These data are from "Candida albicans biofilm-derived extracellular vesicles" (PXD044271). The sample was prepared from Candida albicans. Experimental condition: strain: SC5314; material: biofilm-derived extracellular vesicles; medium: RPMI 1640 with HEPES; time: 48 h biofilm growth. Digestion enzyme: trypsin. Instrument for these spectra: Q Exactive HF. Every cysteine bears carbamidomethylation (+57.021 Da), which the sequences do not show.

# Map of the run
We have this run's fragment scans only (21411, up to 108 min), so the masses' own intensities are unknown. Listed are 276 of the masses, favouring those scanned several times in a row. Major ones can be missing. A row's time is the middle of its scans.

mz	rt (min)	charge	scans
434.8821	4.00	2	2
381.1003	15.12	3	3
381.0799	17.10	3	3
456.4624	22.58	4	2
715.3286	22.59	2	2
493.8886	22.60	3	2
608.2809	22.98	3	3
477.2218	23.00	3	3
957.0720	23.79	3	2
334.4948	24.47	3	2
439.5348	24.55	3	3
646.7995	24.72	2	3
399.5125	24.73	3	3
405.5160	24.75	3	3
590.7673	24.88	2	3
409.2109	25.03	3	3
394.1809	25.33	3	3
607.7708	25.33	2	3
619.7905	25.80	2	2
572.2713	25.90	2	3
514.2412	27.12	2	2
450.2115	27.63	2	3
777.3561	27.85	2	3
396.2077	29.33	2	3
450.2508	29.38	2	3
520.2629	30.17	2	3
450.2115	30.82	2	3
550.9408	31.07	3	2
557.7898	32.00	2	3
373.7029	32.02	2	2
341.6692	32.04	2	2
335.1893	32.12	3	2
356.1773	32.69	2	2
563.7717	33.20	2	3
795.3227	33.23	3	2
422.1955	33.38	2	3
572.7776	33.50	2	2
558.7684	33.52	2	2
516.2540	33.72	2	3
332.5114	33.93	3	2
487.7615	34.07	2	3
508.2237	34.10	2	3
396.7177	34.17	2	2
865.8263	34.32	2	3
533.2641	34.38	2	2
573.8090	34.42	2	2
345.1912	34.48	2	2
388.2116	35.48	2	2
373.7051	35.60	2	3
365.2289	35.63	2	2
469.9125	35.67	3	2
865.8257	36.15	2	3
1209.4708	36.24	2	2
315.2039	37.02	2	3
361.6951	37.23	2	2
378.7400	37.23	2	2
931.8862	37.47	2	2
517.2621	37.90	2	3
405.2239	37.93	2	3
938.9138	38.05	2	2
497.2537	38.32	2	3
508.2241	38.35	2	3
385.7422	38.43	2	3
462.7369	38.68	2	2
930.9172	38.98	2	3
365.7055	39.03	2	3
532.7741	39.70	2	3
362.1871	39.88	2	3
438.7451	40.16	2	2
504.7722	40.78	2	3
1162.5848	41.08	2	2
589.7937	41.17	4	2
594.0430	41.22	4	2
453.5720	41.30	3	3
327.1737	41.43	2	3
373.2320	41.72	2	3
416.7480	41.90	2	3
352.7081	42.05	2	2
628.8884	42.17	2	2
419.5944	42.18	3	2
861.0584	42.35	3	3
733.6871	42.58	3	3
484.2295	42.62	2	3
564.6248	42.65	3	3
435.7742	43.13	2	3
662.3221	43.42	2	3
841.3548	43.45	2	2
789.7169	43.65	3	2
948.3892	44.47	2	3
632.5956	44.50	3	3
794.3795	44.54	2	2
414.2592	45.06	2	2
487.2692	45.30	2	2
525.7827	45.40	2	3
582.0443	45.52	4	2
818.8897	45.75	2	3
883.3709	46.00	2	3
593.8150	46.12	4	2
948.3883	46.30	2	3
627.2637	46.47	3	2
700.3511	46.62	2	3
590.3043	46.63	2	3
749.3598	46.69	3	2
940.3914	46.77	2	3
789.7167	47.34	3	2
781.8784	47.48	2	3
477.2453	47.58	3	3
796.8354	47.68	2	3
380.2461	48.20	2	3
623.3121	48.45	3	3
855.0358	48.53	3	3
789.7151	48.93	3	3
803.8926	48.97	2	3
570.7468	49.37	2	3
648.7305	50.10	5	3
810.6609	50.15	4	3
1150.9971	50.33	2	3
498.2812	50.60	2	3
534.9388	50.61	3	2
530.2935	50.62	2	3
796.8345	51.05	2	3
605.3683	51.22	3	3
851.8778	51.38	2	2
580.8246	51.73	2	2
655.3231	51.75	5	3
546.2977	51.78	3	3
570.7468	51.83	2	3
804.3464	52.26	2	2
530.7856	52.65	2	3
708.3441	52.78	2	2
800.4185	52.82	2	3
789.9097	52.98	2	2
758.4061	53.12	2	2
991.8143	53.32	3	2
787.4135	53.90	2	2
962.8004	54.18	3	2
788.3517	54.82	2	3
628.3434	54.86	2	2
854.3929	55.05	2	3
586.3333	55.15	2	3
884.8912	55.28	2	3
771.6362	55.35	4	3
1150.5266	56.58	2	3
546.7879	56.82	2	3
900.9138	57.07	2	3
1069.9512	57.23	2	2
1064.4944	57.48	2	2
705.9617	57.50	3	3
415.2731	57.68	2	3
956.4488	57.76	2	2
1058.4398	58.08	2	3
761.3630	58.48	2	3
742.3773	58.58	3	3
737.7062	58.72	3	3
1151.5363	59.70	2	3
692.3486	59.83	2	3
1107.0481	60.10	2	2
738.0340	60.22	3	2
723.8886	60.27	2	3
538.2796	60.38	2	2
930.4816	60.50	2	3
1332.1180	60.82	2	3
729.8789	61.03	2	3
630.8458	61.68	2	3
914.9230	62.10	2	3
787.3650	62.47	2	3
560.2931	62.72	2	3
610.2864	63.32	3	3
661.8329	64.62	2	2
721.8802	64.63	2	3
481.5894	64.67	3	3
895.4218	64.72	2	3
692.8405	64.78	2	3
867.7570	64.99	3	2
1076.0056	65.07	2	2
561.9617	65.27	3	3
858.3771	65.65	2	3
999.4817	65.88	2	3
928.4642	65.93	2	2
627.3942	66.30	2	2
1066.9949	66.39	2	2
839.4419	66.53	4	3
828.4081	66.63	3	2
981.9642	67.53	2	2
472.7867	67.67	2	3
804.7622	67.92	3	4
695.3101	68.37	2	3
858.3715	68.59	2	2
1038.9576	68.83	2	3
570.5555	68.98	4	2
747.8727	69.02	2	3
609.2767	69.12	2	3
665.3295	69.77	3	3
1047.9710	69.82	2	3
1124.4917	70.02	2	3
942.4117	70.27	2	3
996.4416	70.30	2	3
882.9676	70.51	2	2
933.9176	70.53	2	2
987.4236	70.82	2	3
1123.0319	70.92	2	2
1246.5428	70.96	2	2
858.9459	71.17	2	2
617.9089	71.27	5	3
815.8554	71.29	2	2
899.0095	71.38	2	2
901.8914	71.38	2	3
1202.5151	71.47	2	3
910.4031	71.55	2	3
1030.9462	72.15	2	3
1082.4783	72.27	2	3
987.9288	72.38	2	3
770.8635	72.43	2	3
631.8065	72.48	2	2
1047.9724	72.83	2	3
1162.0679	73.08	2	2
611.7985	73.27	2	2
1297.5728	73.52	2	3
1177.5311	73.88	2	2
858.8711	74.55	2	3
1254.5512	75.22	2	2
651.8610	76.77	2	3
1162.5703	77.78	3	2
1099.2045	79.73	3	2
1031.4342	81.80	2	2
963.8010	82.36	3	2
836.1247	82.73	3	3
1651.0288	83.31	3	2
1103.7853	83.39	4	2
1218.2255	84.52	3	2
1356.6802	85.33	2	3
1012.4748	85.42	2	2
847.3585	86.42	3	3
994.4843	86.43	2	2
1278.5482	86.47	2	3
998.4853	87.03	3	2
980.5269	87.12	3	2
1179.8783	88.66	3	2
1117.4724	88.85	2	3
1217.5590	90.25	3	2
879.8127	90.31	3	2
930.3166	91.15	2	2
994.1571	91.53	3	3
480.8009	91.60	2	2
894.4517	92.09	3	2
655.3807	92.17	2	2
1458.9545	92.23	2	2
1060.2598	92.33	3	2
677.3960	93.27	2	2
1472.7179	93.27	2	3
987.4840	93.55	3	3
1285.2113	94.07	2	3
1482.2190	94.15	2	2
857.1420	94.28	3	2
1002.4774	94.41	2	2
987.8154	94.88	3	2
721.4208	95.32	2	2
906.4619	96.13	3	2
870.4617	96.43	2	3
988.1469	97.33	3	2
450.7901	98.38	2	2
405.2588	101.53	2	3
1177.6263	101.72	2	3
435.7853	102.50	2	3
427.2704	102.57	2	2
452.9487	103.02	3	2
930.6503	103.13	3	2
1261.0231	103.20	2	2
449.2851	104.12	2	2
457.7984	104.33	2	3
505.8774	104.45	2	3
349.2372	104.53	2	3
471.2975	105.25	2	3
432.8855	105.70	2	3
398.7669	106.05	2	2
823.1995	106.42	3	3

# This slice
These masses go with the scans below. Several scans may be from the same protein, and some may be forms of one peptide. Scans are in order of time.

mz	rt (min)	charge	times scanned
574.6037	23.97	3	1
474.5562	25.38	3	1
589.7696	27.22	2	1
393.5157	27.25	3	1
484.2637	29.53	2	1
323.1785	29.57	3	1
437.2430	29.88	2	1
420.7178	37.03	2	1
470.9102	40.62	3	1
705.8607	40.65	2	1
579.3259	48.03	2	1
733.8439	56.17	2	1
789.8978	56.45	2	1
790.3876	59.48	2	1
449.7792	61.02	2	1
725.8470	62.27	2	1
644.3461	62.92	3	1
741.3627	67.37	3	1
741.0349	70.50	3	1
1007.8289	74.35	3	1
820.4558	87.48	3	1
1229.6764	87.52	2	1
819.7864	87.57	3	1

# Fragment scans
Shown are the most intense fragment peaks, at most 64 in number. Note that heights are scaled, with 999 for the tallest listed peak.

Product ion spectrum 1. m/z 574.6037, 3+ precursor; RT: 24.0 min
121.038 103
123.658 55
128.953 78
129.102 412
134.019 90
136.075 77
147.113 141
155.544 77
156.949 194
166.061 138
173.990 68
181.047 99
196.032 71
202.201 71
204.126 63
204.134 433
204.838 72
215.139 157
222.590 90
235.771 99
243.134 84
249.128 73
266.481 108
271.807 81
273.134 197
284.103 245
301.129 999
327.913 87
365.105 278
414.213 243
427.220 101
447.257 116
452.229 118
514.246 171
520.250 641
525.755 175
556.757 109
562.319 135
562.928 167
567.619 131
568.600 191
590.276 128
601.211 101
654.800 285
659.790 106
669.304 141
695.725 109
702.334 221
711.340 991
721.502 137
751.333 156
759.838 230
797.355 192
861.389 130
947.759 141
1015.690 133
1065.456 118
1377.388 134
Peptide candidates:
#1 YHIEEEGSSKDKDGK 0.98
From: Phosphoglycerate kinase (PGK1, P46273)
Fragment annotation:
b2 301.129
y13++ 711.340
y14+++ 520.250
y2 204.134
y1-H2O 129.102
y12++ 654.800
b3 414.213
b13++ 759.838
a2 273.134
precursor-H2O+++ 568.600
y10++ 525.755
internal IE-CO 215.139
b13-NH3++ 751.333
y1 147.113
y11++ 590.276
y9-H2O++ 452.229
y4 447.257
internal IE 243.134
imm Y 136.075

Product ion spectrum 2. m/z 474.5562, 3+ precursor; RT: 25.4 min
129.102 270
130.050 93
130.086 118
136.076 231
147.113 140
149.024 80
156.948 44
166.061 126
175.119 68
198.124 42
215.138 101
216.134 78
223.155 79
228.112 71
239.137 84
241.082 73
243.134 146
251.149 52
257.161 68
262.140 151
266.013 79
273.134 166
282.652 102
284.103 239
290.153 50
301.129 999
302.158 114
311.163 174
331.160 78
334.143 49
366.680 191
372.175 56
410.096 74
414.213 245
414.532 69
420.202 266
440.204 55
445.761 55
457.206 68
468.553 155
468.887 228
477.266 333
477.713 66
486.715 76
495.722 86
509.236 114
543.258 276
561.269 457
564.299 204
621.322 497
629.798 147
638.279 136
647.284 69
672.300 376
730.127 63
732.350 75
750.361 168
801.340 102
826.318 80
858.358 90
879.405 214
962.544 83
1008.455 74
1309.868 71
Relative to scan 1, this peptide measures about 300.14 Da lighter. Shared peaks include scan 1's b2, b3 and y1. Moved by the same mass, divided by the ion's charge: scan 1's y11++ to 440.204 (y8++ here), y13++ to 561.269 (y10++ here), y14+++ to 420.202 (y11+++ here).
Peptide candidates:
#1 YHIEEEGSSKDK 0.99
From: Phosphoglycerate kinase (PGK1, P46273)
Fragment annotation:
b2 301.129
y6 621.322
y10++ 561.269
b5 672.300
y4 477.266
b4 543.258
y1-H2O 129.102
y11+++ 420.202
b3 414.213
imm Y 136.076
precursor-H2O+++ isotope 468.887
y8 879.405
y5 564.299
y7-H2O++ 366.680
y6++ 311.163
y7 750.361
a2 273.134
precursor-H2O+++ 468.553
y2 262.140
y11++ 629.798
internal IE 243.134
y1 147.113
b11++ 638.279
y1-NH3 130.086
y6-H2O++ 302.158
internal HIEE 509.236
y5++ 282.652
b6 801.340
internal IE-CO 215.138
b7 858.358
y9-H2O++ 495.722
y4++ 239.137
internal HI-CO 223.155
internal SK 216.134
internal SKD 331.160
y7-H2O 732.350
y9 1008.455
internal IEE 372.175
y8++ 440.204
internal HI 251.149
internal SK-H2O 198.124

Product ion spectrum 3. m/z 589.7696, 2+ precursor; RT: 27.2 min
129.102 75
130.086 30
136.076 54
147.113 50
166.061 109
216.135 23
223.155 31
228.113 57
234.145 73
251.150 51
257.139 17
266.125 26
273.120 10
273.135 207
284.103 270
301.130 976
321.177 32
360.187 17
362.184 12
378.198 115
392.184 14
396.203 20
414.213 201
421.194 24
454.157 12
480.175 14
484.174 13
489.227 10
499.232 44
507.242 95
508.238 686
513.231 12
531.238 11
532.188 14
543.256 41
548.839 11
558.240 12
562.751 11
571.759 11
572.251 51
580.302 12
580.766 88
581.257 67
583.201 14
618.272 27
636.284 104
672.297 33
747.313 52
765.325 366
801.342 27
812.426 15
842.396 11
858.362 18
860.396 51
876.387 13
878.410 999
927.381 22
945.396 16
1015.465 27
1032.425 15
Against scan 2, this peptide measures about 243.12 Da lighter. Recurring here: scan 2's b2, b3, b4, b5, b6, b7 and y1. Shifted by that mass: scan 2's y4 to 234.145 (y2 here), y5 to 321.177 (y3 here), y6 to 378.198 (y4 here), y7 to 507.242 (y5 here), y8 to 636.284 (y6 here).
Peptide candidates:
#1 YHIEEEGSSK 0.99
From: Phosphoglycerate kinase (PGK1, P46273)
Fragment annotation:
y8 878.410
b2 301.130
y9++ 508.238
y7 765.325
a2 273.135
b3 414.213
y4 378.198
y6 636.284
y5 507.242
precursor-H2O++ 580.766
y1-H2O 129.102
y2 234.145
precursor-NH3++ 581.257
imm Y 136.076
y7-H2O 747.313
internal HI 251.150
y8-H2O 860.396
y1 147.113
y9-H2O++ 499.232
b4 543.256
b5 672.297
y3 321.177
internal HI-CO 223.155
y1-NH3 130.086
b6 801.342
y9 1015.465
y6-H2O 618.272
y2-H2O 216.135
b8-H2O 927.381
b3-H2O 396.203
b7 858.362
y4-H2O 360.187
b8 945.396
b9 1032.425
y5-H2O 489.227

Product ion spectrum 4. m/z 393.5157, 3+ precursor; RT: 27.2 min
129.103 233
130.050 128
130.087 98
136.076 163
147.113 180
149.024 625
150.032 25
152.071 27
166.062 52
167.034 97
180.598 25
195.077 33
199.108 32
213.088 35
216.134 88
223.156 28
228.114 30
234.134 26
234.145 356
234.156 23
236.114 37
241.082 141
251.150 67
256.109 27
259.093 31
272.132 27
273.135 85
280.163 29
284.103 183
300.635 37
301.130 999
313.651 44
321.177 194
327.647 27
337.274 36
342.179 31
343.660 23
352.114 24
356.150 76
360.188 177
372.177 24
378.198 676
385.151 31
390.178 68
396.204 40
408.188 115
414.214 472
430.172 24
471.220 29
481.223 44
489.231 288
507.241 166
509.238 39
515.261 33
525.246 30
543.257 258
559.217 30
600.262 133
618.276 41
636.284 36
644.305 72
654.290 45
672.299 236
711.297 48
Same neutral mass as scan 3, at another charge and at about the same time. Recurring here: that scan's b4, b5, y1, y2, y3, y4, y5 and y6.
Peptide candidates:
#1 YHIEEEGSSK 0.99
From: Phosphoglycerate kinase (PGK1, P46273)
Fragment annotation:
b2 301.130
y4 378.198
b3 414.214
y2 234.145
y5-H2O 489.231
b4 543.257
b5 672.299
y1-H2O 129.103
y3 321.177
y1 147.113
y4-H2O 360.188
y5 507.241
imm Y 136.076
internal EE-H2O 241.082
y1-NH3 130.087
y2-H2O 216.134
a2 273.135
a5 644.305
internal HI 251.150
b5-H2O 654.290
y6-H2O 618.276
b3-H2O 396.204
internal HIEE 509.238
y6 636.284
a4 515.261
internal EE 259.093
b4-H2O 525.246
internal HI-CO 223.156
b4++ 272.132
b5-H2O++ 327.647
y4-H2O++ 180.598
internal IEE 372.177

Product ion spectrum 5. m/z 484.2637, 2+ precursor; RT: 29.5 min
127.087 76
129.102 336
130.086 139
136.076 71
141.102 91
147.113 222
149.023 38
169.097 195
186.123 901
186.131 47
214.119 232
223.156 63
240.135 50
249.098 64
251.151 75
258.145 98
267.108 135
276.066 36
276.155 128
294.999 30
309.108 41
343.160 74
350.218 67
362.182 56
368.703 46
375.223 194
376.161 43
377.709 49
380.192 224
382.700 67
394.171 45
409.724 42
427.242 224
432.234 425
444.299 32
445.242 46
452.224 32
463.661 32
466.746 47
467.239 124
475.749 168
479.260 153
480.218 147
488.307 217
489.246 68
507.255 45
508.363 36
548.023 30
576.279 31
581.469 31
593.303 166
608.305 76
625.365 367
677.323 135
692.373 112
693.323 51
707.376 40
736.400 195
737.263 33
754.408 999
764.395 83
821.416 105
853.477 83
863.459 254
Peptide candidates:
#1 NVEHLVEK 0.99
From: Phosphoglycerate kinase (PGK1, P46273)
Fragment annotation:
y6 754.408
a2 186.123
y5 625.365
y1-H2O 129.102
b2 214.119
y7++ 427.242
internal EHL 380.192
y1 147.113
y4 488.307
y6-H2O 736.400
y3 375.223
precursor-NH3++ 475.749
b5 593.303
internal VEHL 479.260
b4 480.218
y1-NH3 130.086
internal EH 267.108
y2 276.155
b6 692.373
b7 821.416
y2-H2O 258.145
y7 853.477
internal HL 251.151
b3 343.160
internal HLV 350.218
internal EH-H2O 249.098
internal HL-CO 223.156
internal EHL-H2O 362.182
y6++ 377.709
y6-H2O++ 368.703
a4 452.224
b5-NH3 576.279

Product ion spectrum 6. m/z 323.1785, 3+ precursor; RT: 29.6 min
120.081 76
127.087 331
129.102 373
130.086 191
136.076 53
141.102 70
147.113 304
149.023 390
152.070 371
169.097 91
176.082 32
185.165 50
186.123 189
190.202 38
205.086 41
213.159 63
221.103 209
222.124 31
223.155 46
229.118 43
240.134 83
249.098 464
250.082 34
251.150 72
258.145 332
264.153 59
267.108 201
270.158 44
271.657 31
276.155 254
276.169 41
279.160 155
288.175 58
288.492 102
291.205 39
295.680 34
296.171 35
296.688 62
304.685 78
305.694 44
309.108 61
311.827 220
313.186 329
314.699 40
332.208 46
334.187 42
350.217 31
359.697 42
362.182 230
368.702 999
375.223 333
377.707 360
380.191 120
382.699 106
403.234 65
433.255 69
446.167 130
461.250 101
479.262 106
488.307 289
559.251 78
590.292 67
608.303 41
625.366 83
The same neutral mass as scan 5, in a different charge state and at about the same time. Shared peaks include scan 5's y1, y2, y3, y4, y5 and y6++.
Peptide candidates:
#1 NVEHLVEK 0.99
From: Phosphoglycerate kinase (PGK1, P46273)
Fragment annotation:
y6-H2O++ 368.702
y1-H2O 129.102
y6++ 377.707
y3 375.223
y2-H2O 258.145
y5++ 313.186
y1 147.113
y4 488.307
y2 276.155
internal EHL-H2O 362.182
y1-NH3 130.086
a2 186.123
internal EHL 380.191
internal VEHL 479.262
y5 625.366
internal HLV 350.217

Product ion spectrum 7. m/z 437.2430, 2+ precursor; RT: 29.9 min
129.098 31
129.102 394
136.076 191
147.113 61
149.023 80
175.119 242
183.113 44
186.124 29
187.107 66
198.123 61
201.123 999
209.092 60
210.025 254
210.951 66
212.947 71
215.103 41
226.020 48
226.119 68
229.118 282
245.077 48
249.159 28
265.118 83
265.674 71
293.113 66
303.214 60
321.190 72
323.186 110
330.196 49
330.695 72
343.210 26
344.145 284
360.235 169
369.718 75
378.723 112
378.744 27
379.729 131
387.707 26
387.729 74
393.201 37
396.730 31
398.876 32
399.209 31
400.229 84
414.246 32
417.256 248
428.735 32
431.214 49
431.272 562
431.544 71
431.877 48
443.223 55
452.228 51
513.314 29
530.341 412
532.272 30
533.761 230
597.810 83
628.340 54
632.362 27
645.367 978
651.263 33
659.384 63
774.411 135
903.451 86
Peptide candidates:
#1 DLDVAGKR 0.99
From: Phosphoglycerate kinase (PGK1, P46273)
Fragment annotation:
a2 201.123
y6 645.367
y4 431.272
y5 530.341
b3 344.145
b2 229.118
y1 175.119
y3 360.235
y7++ 379.729
y6++ 323.186
y5++ 265.674
internal DV-CO 187.107
y2 303.214
y6-NH3 628.340
internal DV 215.103
y4-NH3 414.246
y5-NH3 513.314
internal GK 186.124
y3-NH3 343.210

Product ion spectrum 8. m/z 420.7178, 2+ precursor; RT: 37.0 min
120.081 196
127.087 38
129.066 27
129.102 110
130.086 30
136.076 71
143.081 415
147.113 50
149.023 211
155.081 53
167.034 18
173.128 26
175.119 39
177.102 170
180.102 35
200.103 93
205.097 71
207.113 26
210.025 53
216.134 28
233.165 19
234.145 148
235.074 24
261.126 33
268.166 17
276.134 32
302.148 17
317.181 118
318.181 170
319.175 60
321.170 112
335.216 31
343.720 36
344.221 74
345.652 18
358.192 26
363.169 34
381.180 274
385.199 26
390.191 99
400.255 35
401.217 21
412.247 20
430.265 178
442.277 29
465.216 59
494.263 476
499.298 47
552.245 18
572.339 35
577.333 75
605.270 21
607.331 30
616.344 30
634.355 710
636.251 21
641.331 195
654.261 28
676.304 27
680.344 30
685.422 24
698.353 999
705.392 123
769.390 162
Peptide candidates:
#1 AAGFLM(+15.99)SK 0.99
From: Phosphoglycerate kinase (PGK1, P46273)
Fragment annotation:
y6 698.353
y6-CH4SO 634.355
y4 494.263
b2 143.081
y3 381.180
imm F 120.081
y5 641.331
y4-CH4SO 430.265
internal GF-CO 177.102
internal GFL 318.181
y7 769.390
y2 234.145
y7-CH4SO 705.392
y3-CH4SO 317.181
y5++ 321.170
y1-H2O 129.102
b3 200.103
y5-CH4SO 577.333
internal GF 205.097
internal GFLM(+15.99) 465.216
y1 147.113
y3-H2O 363.169
internal LM(+15.99) 261.126
internal AGF 276.134
y6-H2O 680.344
y1-NH3 130.086
y2-H2O 216.134
internal AG 129.066
b7-H2O 676.304
y7++ 385.199
internal M(+15.99)S 235.074

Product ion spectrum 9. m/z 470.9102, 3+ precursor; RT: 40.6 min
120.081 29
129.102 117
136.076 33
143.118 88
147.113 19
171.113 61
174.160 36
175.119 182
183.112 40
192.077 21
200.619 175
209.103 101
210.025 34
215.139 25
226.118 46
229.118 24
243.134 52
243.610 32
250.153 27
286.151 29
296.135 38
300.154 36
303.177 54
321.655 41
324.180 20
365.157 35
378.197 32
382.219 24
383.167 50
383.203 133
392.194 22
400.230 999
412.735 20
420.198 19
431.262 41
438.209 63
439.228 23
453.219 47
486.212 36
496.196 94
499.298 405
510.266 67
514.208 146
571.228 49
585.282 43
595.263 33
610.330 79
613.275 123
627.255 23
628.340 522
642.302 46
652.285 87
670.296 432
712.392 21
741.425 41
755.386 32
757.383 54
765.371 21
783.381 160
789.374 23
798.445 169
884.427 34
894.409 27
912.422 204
Peptide candidates:
#1 AHSSMVGLEVPQR 0.99
From: Phosphoglycerate kinase (PGK1, P46273)
Fragment annotation:
y3 400.230
y5 628.340
b7 670.296
y4 499.298
b9 912.422
y1 175.119
y3++ 200.619
y7 798.445
b8 783.381
b5 514.208
y3-NH3 383.203
b6 613.275
b2 209.103
b5-H2O 496.196
internal GL-CO 143.118
b7-H2O 652.285
y5-H2O 610.330
internal GL 171.113
y2 303.177
internal LE 243.134
b4 383.167
a7 642.302
internal PQ 226.118
a6 585.282
y6 741.425
b3 296.135
internal GLE 300.154
a5 486.212
b4-H2O 365.157
a9 884.427
b6-H2O 595.263
a8 755.386
y2-NH3 286.151
y4++ 250.153
b9-H2O 894.409
internal LE-CO 215.139
y3-H2O 382.219
internal EV 229.118
b8++ 392.194
b8-H2O 765.371

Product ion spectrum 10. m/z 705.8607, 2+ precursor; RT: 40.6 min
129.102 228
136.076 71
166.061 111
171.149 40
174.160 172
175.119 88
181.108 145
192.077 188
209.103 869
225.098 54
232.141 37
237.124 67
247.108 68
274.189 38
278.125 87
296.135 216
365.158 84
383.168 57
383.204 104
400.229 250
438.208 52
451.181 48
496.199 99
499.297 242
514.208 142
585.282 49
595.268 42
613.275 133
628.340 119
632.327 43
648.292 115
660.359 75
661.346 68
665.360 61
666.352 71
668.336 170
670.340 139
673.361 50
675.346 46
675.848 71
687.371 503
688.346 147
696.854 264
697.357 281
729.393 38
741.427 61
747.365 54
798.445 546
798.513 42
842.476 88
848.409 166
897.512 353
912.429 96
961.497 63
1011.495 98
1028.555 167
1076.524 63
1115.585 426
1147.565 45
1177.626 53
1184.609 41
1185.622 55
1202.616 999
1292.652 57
Same neutral mass as scan 9, at another charge and at about the same time. Recurring here: scan 9's b6, b9, y1, y3, y4, y5, y6 and y7.
Peptide candidates:
#1 AHSSMVGLEVPQR 0.99
From: Phosphoglycerate kinase (PGK1, P46273)
Fragment annotation:
y11 1202.616
b2 209.103
y7 798.445
y10 1115.585
y8 897.512
precursor-H2O++ isotope 697.357
precursor-H2O++ 696.854
y3 400.229
y4 499.297
b3 296.135
y9 1028.555
a2 181.108
b5 514.208
y12++ 670.340
b6 613.275
y5 628.340
y3-NH3 383.204
b5-H2O 496.199
b10 1011.495
b9 912.429
y1 175.119
b3-H2O 278.125
b4-H2O 365.158
y6 741.427
b4 383.168
y11-H2O isotope 1185.622
internal HS 225.098
a6 585.282
b6-H2O 595.268
y11-H2O 1184.609

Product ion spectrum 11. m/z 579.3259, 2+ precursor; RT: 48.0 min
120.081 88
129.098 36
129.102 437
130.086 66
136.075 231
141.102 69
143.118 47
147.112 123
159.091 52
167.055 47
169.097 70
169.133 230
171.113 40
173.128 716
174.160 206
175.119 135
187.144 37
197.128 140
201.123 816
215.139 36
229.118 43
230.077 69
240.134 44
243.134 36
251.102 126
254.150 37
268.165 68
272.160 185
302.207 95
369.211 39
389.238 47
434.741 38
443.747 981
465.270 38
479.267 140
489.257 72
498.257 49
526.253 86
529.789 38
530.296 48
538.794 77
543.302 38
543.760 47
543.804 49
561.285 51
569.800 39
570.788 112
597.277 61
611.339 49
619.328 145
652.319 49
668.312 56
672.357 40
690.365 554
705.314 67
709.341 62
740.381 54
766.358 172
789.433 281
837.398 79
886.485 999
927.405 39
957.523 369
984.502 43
Peptide candidates:
#1 SLAPVATELEK 0.99
From: Phosphoglycerate kinase (PGK1, P46273)
Fragment annotation:
y8 886.485
y8++ 443.747
b2 201.123
a2 173.128
y6 690.365
y1-H2O 129.102
y9 957.523
y7 789.433
internal PV-CO 169.133
b3 272.160
y5 619.328
y9++ 479.267
internal PV 197.128
y1 147.112
internal AP 169.097
internal AP-CO 141.102
internal APV 268.165
y1-NH3 130.086
internal PVATE 498.257
internal PVATEL 611.339
y3 389.238
internal VA-CO 143.118
internal VA 171.113
y6-H2O 672.357
b4 369.211
y8-H2O++ 434.741
b3-H2O 254.150
internal EL-CO 215.139
internal EL 243.134

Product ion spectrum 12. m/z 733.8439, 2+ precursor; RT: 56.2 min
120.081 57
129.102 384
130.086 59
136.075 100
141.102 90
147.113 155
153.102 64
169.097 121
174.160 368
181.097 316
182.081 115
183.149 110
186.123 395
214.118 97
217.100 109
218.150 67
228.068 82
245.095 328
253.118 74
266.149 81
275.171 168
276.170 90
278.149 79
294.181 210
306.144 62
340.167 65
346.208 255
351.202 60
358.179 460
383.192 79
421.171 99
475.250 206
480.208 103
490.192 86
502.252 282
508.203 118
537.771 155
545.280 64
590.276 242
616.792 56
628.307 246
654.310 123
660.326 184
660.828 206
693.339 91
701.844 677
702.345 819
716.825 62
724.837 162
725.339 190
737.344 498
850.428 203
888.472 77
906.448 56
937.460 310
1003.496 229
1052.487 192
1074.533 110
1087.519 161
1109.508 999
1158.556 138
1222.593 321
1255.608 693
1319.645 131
Peptide candidates:
#1 M(+15.99)PIGDSLFDEAGAK 0.99
From: Phosphoglycerate kinase (PGK1, P46273)
Fragment annotation:
y11 1109.508
precursor-CH4SO++ isotope 702.345
precursor-CH4SO++ 701.844
y7 737.344
b3 358.179
y1-H2O 129.102
b2 245.095
y12 1222.593
b2-CH4SO 181.097
y9 937.460
y4 346.208
y6 590.276
b3-CH4SO 294.181
y13++ isotope 660.828
y5 475.250
y8 850.428
y10 1052.487
precursor-H2O++ isotope 725.339
y13++ 660.326
y3 275.171
precursor-H2O++ 724.837
y1 147.113
y13 1319.645
a2 217.100
internal PIGD 383.192
y2 218.150
b3-H2O 340.167
b4-CH4SO 351.202
y1-NH3 130.086
imm F 120.081

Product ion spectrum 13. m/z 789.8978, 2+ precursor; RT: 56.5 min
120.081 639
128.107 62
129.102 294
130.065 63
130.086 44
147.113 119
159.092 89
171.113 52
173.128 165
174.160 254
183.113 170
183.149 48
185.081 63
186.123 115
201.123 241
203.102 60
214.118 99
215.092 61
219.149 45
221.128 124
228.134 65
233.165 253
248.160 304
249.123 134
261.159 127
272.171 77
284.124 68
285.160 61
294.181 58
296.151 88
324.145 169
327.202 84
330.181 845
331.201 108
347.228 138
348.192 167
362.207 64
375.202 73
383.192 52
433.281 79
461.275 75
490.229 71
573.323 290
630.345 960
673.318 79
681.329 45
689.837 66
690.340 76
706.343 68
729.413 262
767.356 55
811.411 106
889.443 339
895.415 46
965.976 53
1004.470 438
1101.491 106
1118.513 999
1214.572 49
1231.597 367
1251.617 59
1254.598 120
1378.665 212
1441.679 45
Peptide candidates:
#1 VTFLNDCVGPEVTK 0.99
From: Phosphoglycerate kinase (PGK1, P46273)
Fragment annotation:
y10 1118.513
y6 630.345
b3-H2O 330.181
imm F 120.081
y9 1004.470
y11 1231.597
y8 889.443
y2 248.160
y1-H2O 129.102
y5 573.323
y7 729.413
internal FL-CO 233.165
b2 201.123
y12 1378.665
b2-H2O 183.113
b3 348.192
a2 173.128
y3 347.228
internal TF 249.123
internal FL 261.159
internal TF-CO 221.128
y1 147.113
y10-NH3 1101.491
b6-NH3 673.318
a4 433.281
b6 690.340
b4 461.275
internal FLN 375.202
internal FLND 490.229
internal GPE 284.124
y12++ 689.837
internal LN 228.134
internal TFL 362.207
internal VGPE 383.192
y12-NH3++ 681.329
y1-NH3 130.086

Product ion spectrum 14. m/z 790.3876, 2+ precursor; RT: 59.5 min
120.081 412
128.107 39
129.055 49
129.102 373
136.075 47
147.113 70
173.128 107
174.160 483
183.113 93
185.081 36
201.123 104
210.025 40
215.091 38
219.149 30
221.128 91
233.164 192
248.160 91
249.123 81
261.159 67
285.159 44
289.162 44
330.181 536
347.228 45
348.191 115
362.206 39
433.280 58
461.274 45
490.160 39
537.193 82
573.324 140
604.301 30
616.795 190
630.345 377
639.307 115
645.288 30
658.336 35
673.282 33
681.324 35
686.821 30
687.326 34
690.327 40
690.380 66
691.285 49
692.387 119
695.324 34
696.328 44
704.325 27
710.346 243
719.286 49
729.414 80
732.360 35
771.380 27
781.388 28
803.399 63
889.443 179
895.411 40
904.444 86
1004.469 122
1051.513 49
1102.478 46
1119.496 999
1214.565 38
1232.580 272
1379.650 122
Compared with scan 13, this peptide measures about 0.98 Da heavier. Shared peaks include scan 13's y1, y2, y3, y5, y6, y7, y8 and y9. Moved by the same mass, divided by the ion's charge: scan 13's y10 to 1119.496, y11 to 1232.580, y12 to 1379.650, y12++ to 690.327.
Peptide candidates:
#1 VTFLN(+0.98)DCVGPEVTK 0.99
From: Phosphoglycerate kinase (PGK1, P46273)
Fragment annotation:
y10 1119.496
b3-H2O 330.181
imm F 120.081
y6 630.345
y1-H2O 129.102
y11 1232.580
internal FL-CO 233.164
y11++ 616.795
y8 889.443
y5 573.324
y12 1379.650
y9 1004.469
b3 348.191
a2 173.128
b2 201.123
b2-H2O 183.113
y2 248.160
internal TF-CO 221.128
internal TF 249.123
y7 729.414
y1 147.113
internal FL 261.159
a4 433.280
y10-NH3 1102.478
y3 347.228
b4 461.274
y12++ 690.327
internal N(+0.98)DCV 490.160
internal TFL 362.206
y11-H2O 1214.565
y12-H2O++ 681.324

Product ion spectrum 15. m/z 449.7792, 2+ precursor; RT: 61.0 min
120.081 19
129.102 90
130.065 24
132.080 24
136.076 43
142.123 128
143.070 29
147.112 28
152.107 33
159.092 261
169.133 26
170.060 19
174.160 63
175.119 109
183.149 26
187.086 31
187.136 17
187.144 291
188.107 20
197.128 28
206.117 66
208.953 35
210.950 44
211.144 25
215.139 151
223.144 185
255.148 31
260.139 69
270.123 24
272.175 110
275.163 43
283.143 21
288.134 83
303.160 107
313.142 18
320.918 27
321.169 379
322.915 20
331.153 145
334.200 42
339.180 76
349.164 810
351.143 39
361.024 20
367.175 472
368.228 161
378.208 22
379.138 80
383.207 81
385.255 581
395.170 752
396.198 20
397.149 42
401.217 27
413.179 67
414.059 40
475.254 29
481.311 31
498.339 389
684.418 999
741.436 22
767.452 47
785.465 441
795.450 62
Peptide candidates:
#1 ITWLPIR 0.98
From: Vacuolar aspartic protease (APR1, P10977)
Fragment annotation:
y5 684.418
y3 385.255
y6 785.465
y4 498.339
a2 187.144
imm W 159.092
y3-NH3 368.228
b2 215.139
y1 175.119
internal TW 288.134
b3-H2O 383.207
internal TW-CO 260.139
y6-H2O 767.452
y5-NH3++ 334.200
y4-NH3 481.311
b2-H2O 197.128
b3 401.217
internal LP-CO 183.149
internal LP 211.144
internal TW-H2O 270.123

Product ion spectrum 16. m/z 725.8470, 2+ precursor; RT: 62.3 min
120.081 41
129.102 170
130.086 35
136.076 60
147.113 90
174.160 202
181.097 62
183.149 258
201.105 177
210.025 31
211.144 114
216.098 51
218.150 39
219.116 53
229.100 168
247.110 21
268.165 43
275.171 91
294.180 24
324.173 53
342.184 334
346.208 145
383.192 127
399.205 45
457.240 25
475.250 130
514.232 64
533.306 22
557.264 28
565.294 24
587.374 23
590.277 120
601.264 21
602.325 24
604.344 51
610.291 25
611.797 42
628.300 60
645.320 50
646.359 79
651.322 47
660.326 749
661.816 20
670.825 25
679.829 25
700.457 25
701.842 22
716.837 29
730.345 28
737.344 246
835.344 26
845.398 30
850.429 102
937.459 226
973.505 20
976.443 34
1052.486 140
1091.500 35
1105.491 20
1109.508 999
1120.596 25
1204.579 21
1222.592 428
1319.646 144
Relative to scan 12, the neutral mass is about 15.99 Da lighter. Shared peaks include that scan's y7, y8, y9, y10, y11, y12, y13 and y13++. Moved by the same mass: scan 12's b2 to 229.100, b3 to 342.184.
Peptide candidates:
#1 MPIGDSLFDEAGAK 0.99
From: Phosphoglycerate kinase (PGK1, P46273)
Fragment annotation:
y11 1109.508
y13++ 660.326
y12 1222.592
b3 342.184
internal PI-CO 183.149
y7 737.344
y9 937.459
a2 201.105
y1-H2O 129.102
b2 229.100
y4 346.208
y13 1319.646
y10 1052.486
y5 475.250
internal PIGD 383.192
y6 590.277
internal PI 211.144
y8 850.429
y3 275.171
y1 147.113
b5 514.232
b3-H2O 324.173
y13-H2O++ 651.322
b4 399.205
internal PIG 268.165
y12++ 611.797
imm F 120.081
y2 218.150
y1-NH3 130.086
y11-H2O 1091.500
b9 976.443
precursor-H2O++ 716.837
y5-H2O 457.240
y12-H2O 1204.579
b6 601.264
b10 1105.491

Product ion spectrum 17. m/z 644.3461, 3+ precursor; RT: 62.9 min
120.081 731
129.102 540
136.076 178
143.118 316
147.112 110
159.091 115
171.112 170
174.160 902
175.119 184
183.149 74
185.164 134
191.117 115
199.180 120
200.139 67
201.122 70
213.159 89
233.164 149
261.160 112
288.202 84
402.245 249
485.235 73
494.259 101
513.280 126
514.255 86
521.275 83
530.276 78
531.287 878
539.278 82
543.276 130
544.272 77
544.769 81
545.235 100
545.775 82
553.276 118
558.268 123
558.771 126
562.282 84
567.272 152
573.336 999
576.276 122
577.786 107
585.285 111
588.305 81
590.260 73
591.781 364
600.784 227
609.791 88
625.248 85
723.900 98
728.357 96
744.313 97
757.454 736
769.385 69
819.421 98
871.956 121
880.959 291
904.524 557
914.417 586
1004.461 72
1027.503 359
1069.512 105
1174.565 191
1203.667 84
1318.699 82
Peptide candidates:
#1 AVENAKDGEIFLLENLR 0.99
From: Phosphoglycerate kinase (PGK1, P46273)
Fragment annotation:
y4 531.287
y6 757.454
imm F 120.081
b9 914.417
y7 904.524
b10 1027.503
a2 143.118
y15++ 880.959
y3 402.245
b11 1174.565
y1 175.119
b2 171.112
internal IF-CO 233.164
y4-H2O 513.280
y15-H2O++ 871.956
internal IF 261.160
y12++ 723.900
b7 728.357
b10++ 514.255
y2 288.202
y10 1203.667
y11 1318.699
b5 485.235
internal AK 200.139

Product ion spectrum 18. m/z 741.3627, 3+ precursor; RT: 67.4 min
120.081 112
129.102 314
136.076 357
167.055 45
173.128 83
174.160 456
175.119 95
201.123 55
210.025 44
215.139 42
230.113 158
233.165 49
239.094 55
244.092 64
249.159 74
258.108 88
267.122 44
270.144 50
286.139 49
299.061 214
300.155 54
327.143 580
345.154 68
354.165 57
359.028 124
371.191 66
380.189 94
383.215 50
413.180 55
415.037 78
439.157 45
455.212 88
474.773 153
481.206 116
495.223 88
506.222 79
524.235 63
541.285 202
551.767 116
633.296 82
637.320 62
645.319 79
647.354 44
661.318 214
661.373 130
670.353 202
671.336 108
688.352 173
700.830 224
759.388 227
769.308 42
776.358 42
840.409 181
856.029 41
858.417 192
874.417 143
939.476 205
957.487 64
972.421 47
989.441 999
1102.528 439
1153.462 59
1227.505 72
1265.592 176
Peptide candidates:
#1 QELTSLADVYIN(+0.98)DAFGTAHR 0.99
From: Phosphoglycerate kinase (PGK1, P46273)
Fragment annotation:
y9 989.441
y10 1102.528
imm Y 136.076
y7 759.388
b9-H2O 939.476
y5 541.285
b8 858.417
b8-H2O 840.409
y11 1265.592
y6 688.352
a2 230.113
y8 874.417
y10++ 551.767
imm F 120.081
y1 175.119
b4-NH3 455.212
y9++ 495.223
b2 258.108
internal SL-CO 173.128
y11++ 633.296
b3 371.191
b9 957.487
b3-NH3 354.165
internal SL 201.123
internal LAD 300.155
y3 383.215
internal ADV 286.139
y9-NH3 972.421
internal LT 215.139

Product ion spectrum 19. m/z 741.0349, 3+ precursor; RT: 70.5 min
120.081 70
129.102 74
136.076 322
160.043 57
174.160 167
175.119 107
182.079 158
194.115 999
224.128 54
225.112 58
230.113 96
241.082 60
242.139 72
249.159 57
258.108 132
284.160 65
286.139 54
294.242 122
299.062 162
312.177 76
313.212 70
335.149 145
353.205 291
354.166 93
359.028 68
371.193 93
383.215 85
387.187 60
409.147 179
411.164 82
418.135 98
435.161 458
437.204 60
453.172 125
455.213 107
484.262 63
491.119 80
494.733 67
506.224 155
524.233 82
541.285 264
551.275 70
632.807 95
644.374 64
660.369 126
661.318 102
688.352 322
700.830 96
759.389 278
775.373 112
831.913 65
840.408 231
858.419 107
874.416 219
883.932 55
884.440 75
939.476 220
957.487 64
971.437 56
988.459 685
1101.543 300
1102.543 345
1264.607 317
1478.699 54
Relative to scan 18, this peptide measures about 0.98 Da lighter. The peaks in common include scan 18's b8, b9, y1, y3, y5, y6, y7 and y8. Shifted by that mass, divided by the ion's charge: scan 18's y9 to 988.459, y9++ to 494.733, y10 to 1101.543, y10++ to 551.275, y11 to 1264.607.
Peptide candidates:
#1 QELTSLADVYINDAFGTAHR 0.99
From: Phosphoglycerate kinase (PGK1, P46273)
Fragment annotation:
y9 988.459
b10-H2O 1102.543
y6 688.352
imm Y 136.076
y11 1264.607
y10 1101.543
y7 759.389
y5 541.285
b8-H2O 840.408
b9-H2O 939.476
y8 874.416
internal YIND 506.224
b2 258.108
y14++ 775.373
b4-NH3 455.213
y1 175.119
b8 858.419
a2 230.113
y11++ 632.807
b3 371.193
b3-NH3 354.166
y3 383.215
y2 312.177
imm F 120.081
y10++ 551.275
y9++ 494.733
y15++ 831.913
b9 957.487
y4 484.262
internal SLAD 387.187
b2-NH3 241.082
y9-NH3 971.437
internal ADV 286.139
y13 1478.699

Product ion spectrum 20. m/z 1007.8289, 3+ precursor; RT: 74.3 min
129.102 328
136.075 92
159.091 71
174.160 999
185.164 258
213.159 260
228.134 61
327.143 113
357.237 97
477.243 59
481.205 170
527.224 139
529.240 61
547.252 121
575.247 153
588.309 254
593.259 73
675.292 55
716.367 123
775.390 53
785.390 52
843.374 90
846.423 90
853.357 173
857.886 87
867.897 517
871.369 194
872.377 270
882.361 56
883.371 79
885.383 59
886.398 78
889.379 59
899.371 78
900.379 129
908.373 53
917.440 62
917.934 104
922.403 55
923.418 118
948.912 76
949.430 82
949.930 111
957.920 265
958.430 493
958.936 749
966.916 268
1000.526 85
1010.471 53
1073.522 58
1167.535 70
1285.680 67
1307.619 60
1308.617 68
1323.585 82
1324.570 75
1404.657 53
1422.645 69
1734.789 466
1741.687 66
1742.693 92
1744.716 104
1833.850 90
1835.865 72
Peptide candidates:
#1 VILDTGSSNLWVPSQDCTSLACFLHAK picked at isotope +2 0.90
From: Vacuolar aspartic protease (APR1, P10977)
Fragment annotation:
y15++ 867.897
y15 1734.789
y1-H2O 129.102
b2 213.159
a2 185.164
y7 846.423
y16 1833.850
b10 1000.526
imm W 159.091
y12 1422.645
y11 isotope 1308.617
b12 1285.680
y11 1307.619
y17++ 1010.471
y6 775.390

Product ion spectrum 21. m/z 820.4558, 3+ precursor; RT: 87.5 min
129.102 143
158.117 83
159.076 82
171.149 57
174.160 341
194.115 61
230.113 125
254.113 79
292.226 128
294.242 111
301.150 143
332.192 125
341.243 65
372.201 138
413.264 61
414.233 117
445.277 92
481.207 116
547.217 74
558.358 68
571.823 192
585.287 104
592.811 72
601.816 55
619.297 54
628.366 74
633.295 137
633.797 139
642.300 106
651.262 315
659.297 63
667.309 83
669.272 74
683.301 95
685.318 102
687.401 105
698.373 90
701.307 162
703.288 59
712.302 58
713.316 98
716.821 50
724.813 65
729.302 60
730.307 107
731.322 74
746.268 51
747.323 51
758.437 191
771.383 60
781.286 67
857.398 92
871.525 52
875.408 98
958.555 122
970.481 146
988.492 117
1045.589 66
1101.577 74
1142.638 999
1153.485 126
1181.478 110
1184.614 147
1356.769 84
Peptide candidates:
#1 TGAAIDTGTSLITLPSSLAEIINAK picked at isotope +2 0.99
From: Vacuolar aspartic protease (APR1, P10977)
Fragment annotation:
y11 1142.638
y11++ 571.823
y7 758.437
b13-H2O 1184.614
b11-H2O 970.481
y1-H2O 129.102
b4 301.150
b3 230.113
y3 332.192
y9 958.555
b5 414.233
b11 988.492
y6 687.401
internal PSSLAE 585.287
b10 875.408
b10-H2O 857.398
y4 445.277
y13 1356.769
b2 159.076
b12 1101.577
y12++ 628.366
y5 558.358
y10 1045.589
y8 871.525

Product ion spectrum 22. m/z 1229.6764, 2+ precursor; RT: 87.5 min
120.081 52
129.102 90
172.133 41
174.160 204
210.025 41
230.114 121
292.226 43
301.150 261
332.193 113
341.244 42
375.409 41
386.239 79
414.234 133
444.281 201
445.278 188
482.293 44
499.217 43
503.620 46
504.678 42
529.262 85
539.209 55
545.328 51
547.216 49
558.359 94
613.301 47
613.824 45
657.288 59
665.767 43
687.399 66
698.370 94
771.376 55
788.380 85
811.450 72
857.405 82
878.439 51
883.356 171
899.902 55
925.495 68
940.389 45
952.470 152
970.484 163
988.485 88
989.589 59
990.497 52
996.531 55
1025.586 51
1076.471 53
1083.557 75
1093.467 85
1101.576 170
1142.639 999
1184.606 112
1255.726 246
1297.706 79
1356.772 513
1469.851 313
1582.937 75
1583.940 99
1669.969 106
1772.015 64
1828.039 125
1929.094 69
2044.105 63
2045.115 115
Peptide candidates:
#1 TGAAIDTGTSLITLPSSLAEIINAK picked at isotope +1 0.99
From: Vacuolar aspartic protease (APR1, P10977)
Fragment annotation:
y11 1142.639
y13 1356.772
y14 1469.851
b4 301.150
y12 1255.726
y4 445.278
b12 1101.576
b11-H2O 970.484
b5 414.234
y18 1828.039
b3 230.114
y20 isotope 2045.115
y3 332.193
b13-H2O 1184.606
y16 1669.969
y15 isotope 1583.940
y5 558.359
y1-H2O 129.102
b11 988.485
b6 529.262
b9 788.380
b10-H2O 857.405
a5 386.239
b14-H2O 1297.706
b12-H2O 1083.557
y15 1582.937
y19 1929.094
y6 687.399
y20 2044.105

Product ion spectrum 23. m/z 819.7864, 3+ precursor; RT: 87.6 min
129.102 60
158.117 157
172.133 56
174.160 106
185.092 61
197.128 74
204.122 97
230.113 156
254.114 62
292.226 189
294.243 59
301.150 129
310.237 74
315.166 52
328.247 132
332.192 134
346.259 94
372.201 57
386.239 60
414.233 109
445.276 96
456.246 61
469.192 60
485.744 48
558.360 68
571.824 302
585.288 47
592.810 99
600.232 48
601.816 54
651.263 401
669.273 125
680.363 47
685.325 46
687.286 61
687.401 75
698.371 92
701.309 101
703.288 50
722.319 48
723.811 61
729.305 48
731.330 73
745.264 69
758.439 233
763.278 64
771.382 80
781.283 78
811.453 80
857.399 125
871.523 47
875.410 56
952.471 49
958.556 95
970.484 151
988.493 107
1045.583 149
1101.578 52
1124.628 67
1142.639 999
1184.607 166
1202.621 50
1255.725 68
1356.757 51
Peptide candidates:
#1 TGAAIDTGTSLITLPSSLAEIINAK 0.99
From: Vacuolar aspartic protease (APR1, P10977)
Fragment annotation:
y11 1142.639
y11++ 571.824
y7 758.439
b13-H2O 1184.607
b3 230.113
b11-H2O 970.484
y10 1045.583
y3 332.192
b4 301.150
b10-H2O 857.399
b5 414.233
b11 988.493
y4 445.276
y9 958.556
y6 687.401
y12 1255.725
y5 558.360
y11-H2O 1124.628
internal PSSLA 456.246
internal PS 185.092
y1-H2O 129.102
a5 386.239
b10 875.410
b12 1101.578
y3-NH3 315.166
b13 1202.621
y8 871.523
internal PSSLAE 585.288

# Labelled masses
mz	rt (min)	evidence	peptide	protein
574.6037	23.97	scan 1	YHIEEEGSSKDKDGK	PGK1
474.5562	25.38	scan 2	YHIEEEGSSKDK	PGK1
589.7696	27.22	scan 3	YHIEEEGSSK	PGK1
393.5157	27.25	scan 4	YHIEEEGSSK	PGK1
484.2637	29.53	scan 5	NVEHLVEK	PGK1
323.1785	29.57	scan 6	NVEHLVEK	PGK1
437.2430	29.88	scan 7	DLDVAGKR	PGK1
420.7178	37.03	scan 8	AAGFLM(+15.99)SK	PGK1
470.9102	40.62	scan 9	AHSSMVGLEVPQR	PGK1
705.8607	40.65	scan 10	AHSSMVGLEVPQR	PGK1
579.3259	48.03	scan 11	SLAPVATELEK	PGK1
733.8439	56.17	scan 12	M(+15.99)PIGDSLFDEAGAK	PGK1
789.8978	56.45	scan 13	VTFLNDCVGPEVTK	PGK1
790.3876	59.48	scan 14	VTFLN(+0.98)DCVGPEVTK	PGK1
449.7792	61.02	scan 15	ITWLPIR	APR1
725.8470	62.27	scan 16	MPIGDSLFDEAGAK	PGK1
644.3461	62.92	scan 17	AVENAKDGEIFLLENLR	PGK1
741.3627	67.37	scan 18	QELTSLADVYIN(+0.98)DAFGTAHR	PGK1
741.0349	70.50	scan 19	QELTSLADVYINDAFGTAHR	PGK1
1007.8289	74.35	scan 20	VILDTGSSNLWVPSQDCTSLACFLHAK picked at isotope +2	APR1
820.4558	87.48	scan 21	TGAAIDTGTSLITLPSSLAEIINAK picked at isotope +2	APR1
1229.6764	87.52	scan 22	TGAAIDTGTSLITLPSSLAEIINAK picked at isotope +1	APR1
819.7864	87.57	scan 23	TGAAIDTGTSLITLPSSLAEIINAK	APR1

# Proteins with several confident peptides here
- Scans 1, 2, 3, 4, 5, 6, 7, 8, 9, 10, 11, 12, 13, 14, 16, 17, 18 and 19: 12 peptides of Phosphoglycerate kinase (PGK1, P46273). These scans cover residues 11-18, 76-86, 92-137, 151-191 and 250-271 of its 417 residues.
- Scans 15, 20, 21, 22 and 23: 3 peptides of Vacuolar aspartic protease (APR1, P10977). These scans cover residues 119-145, 272-278 and 302-326 of its 419 residues.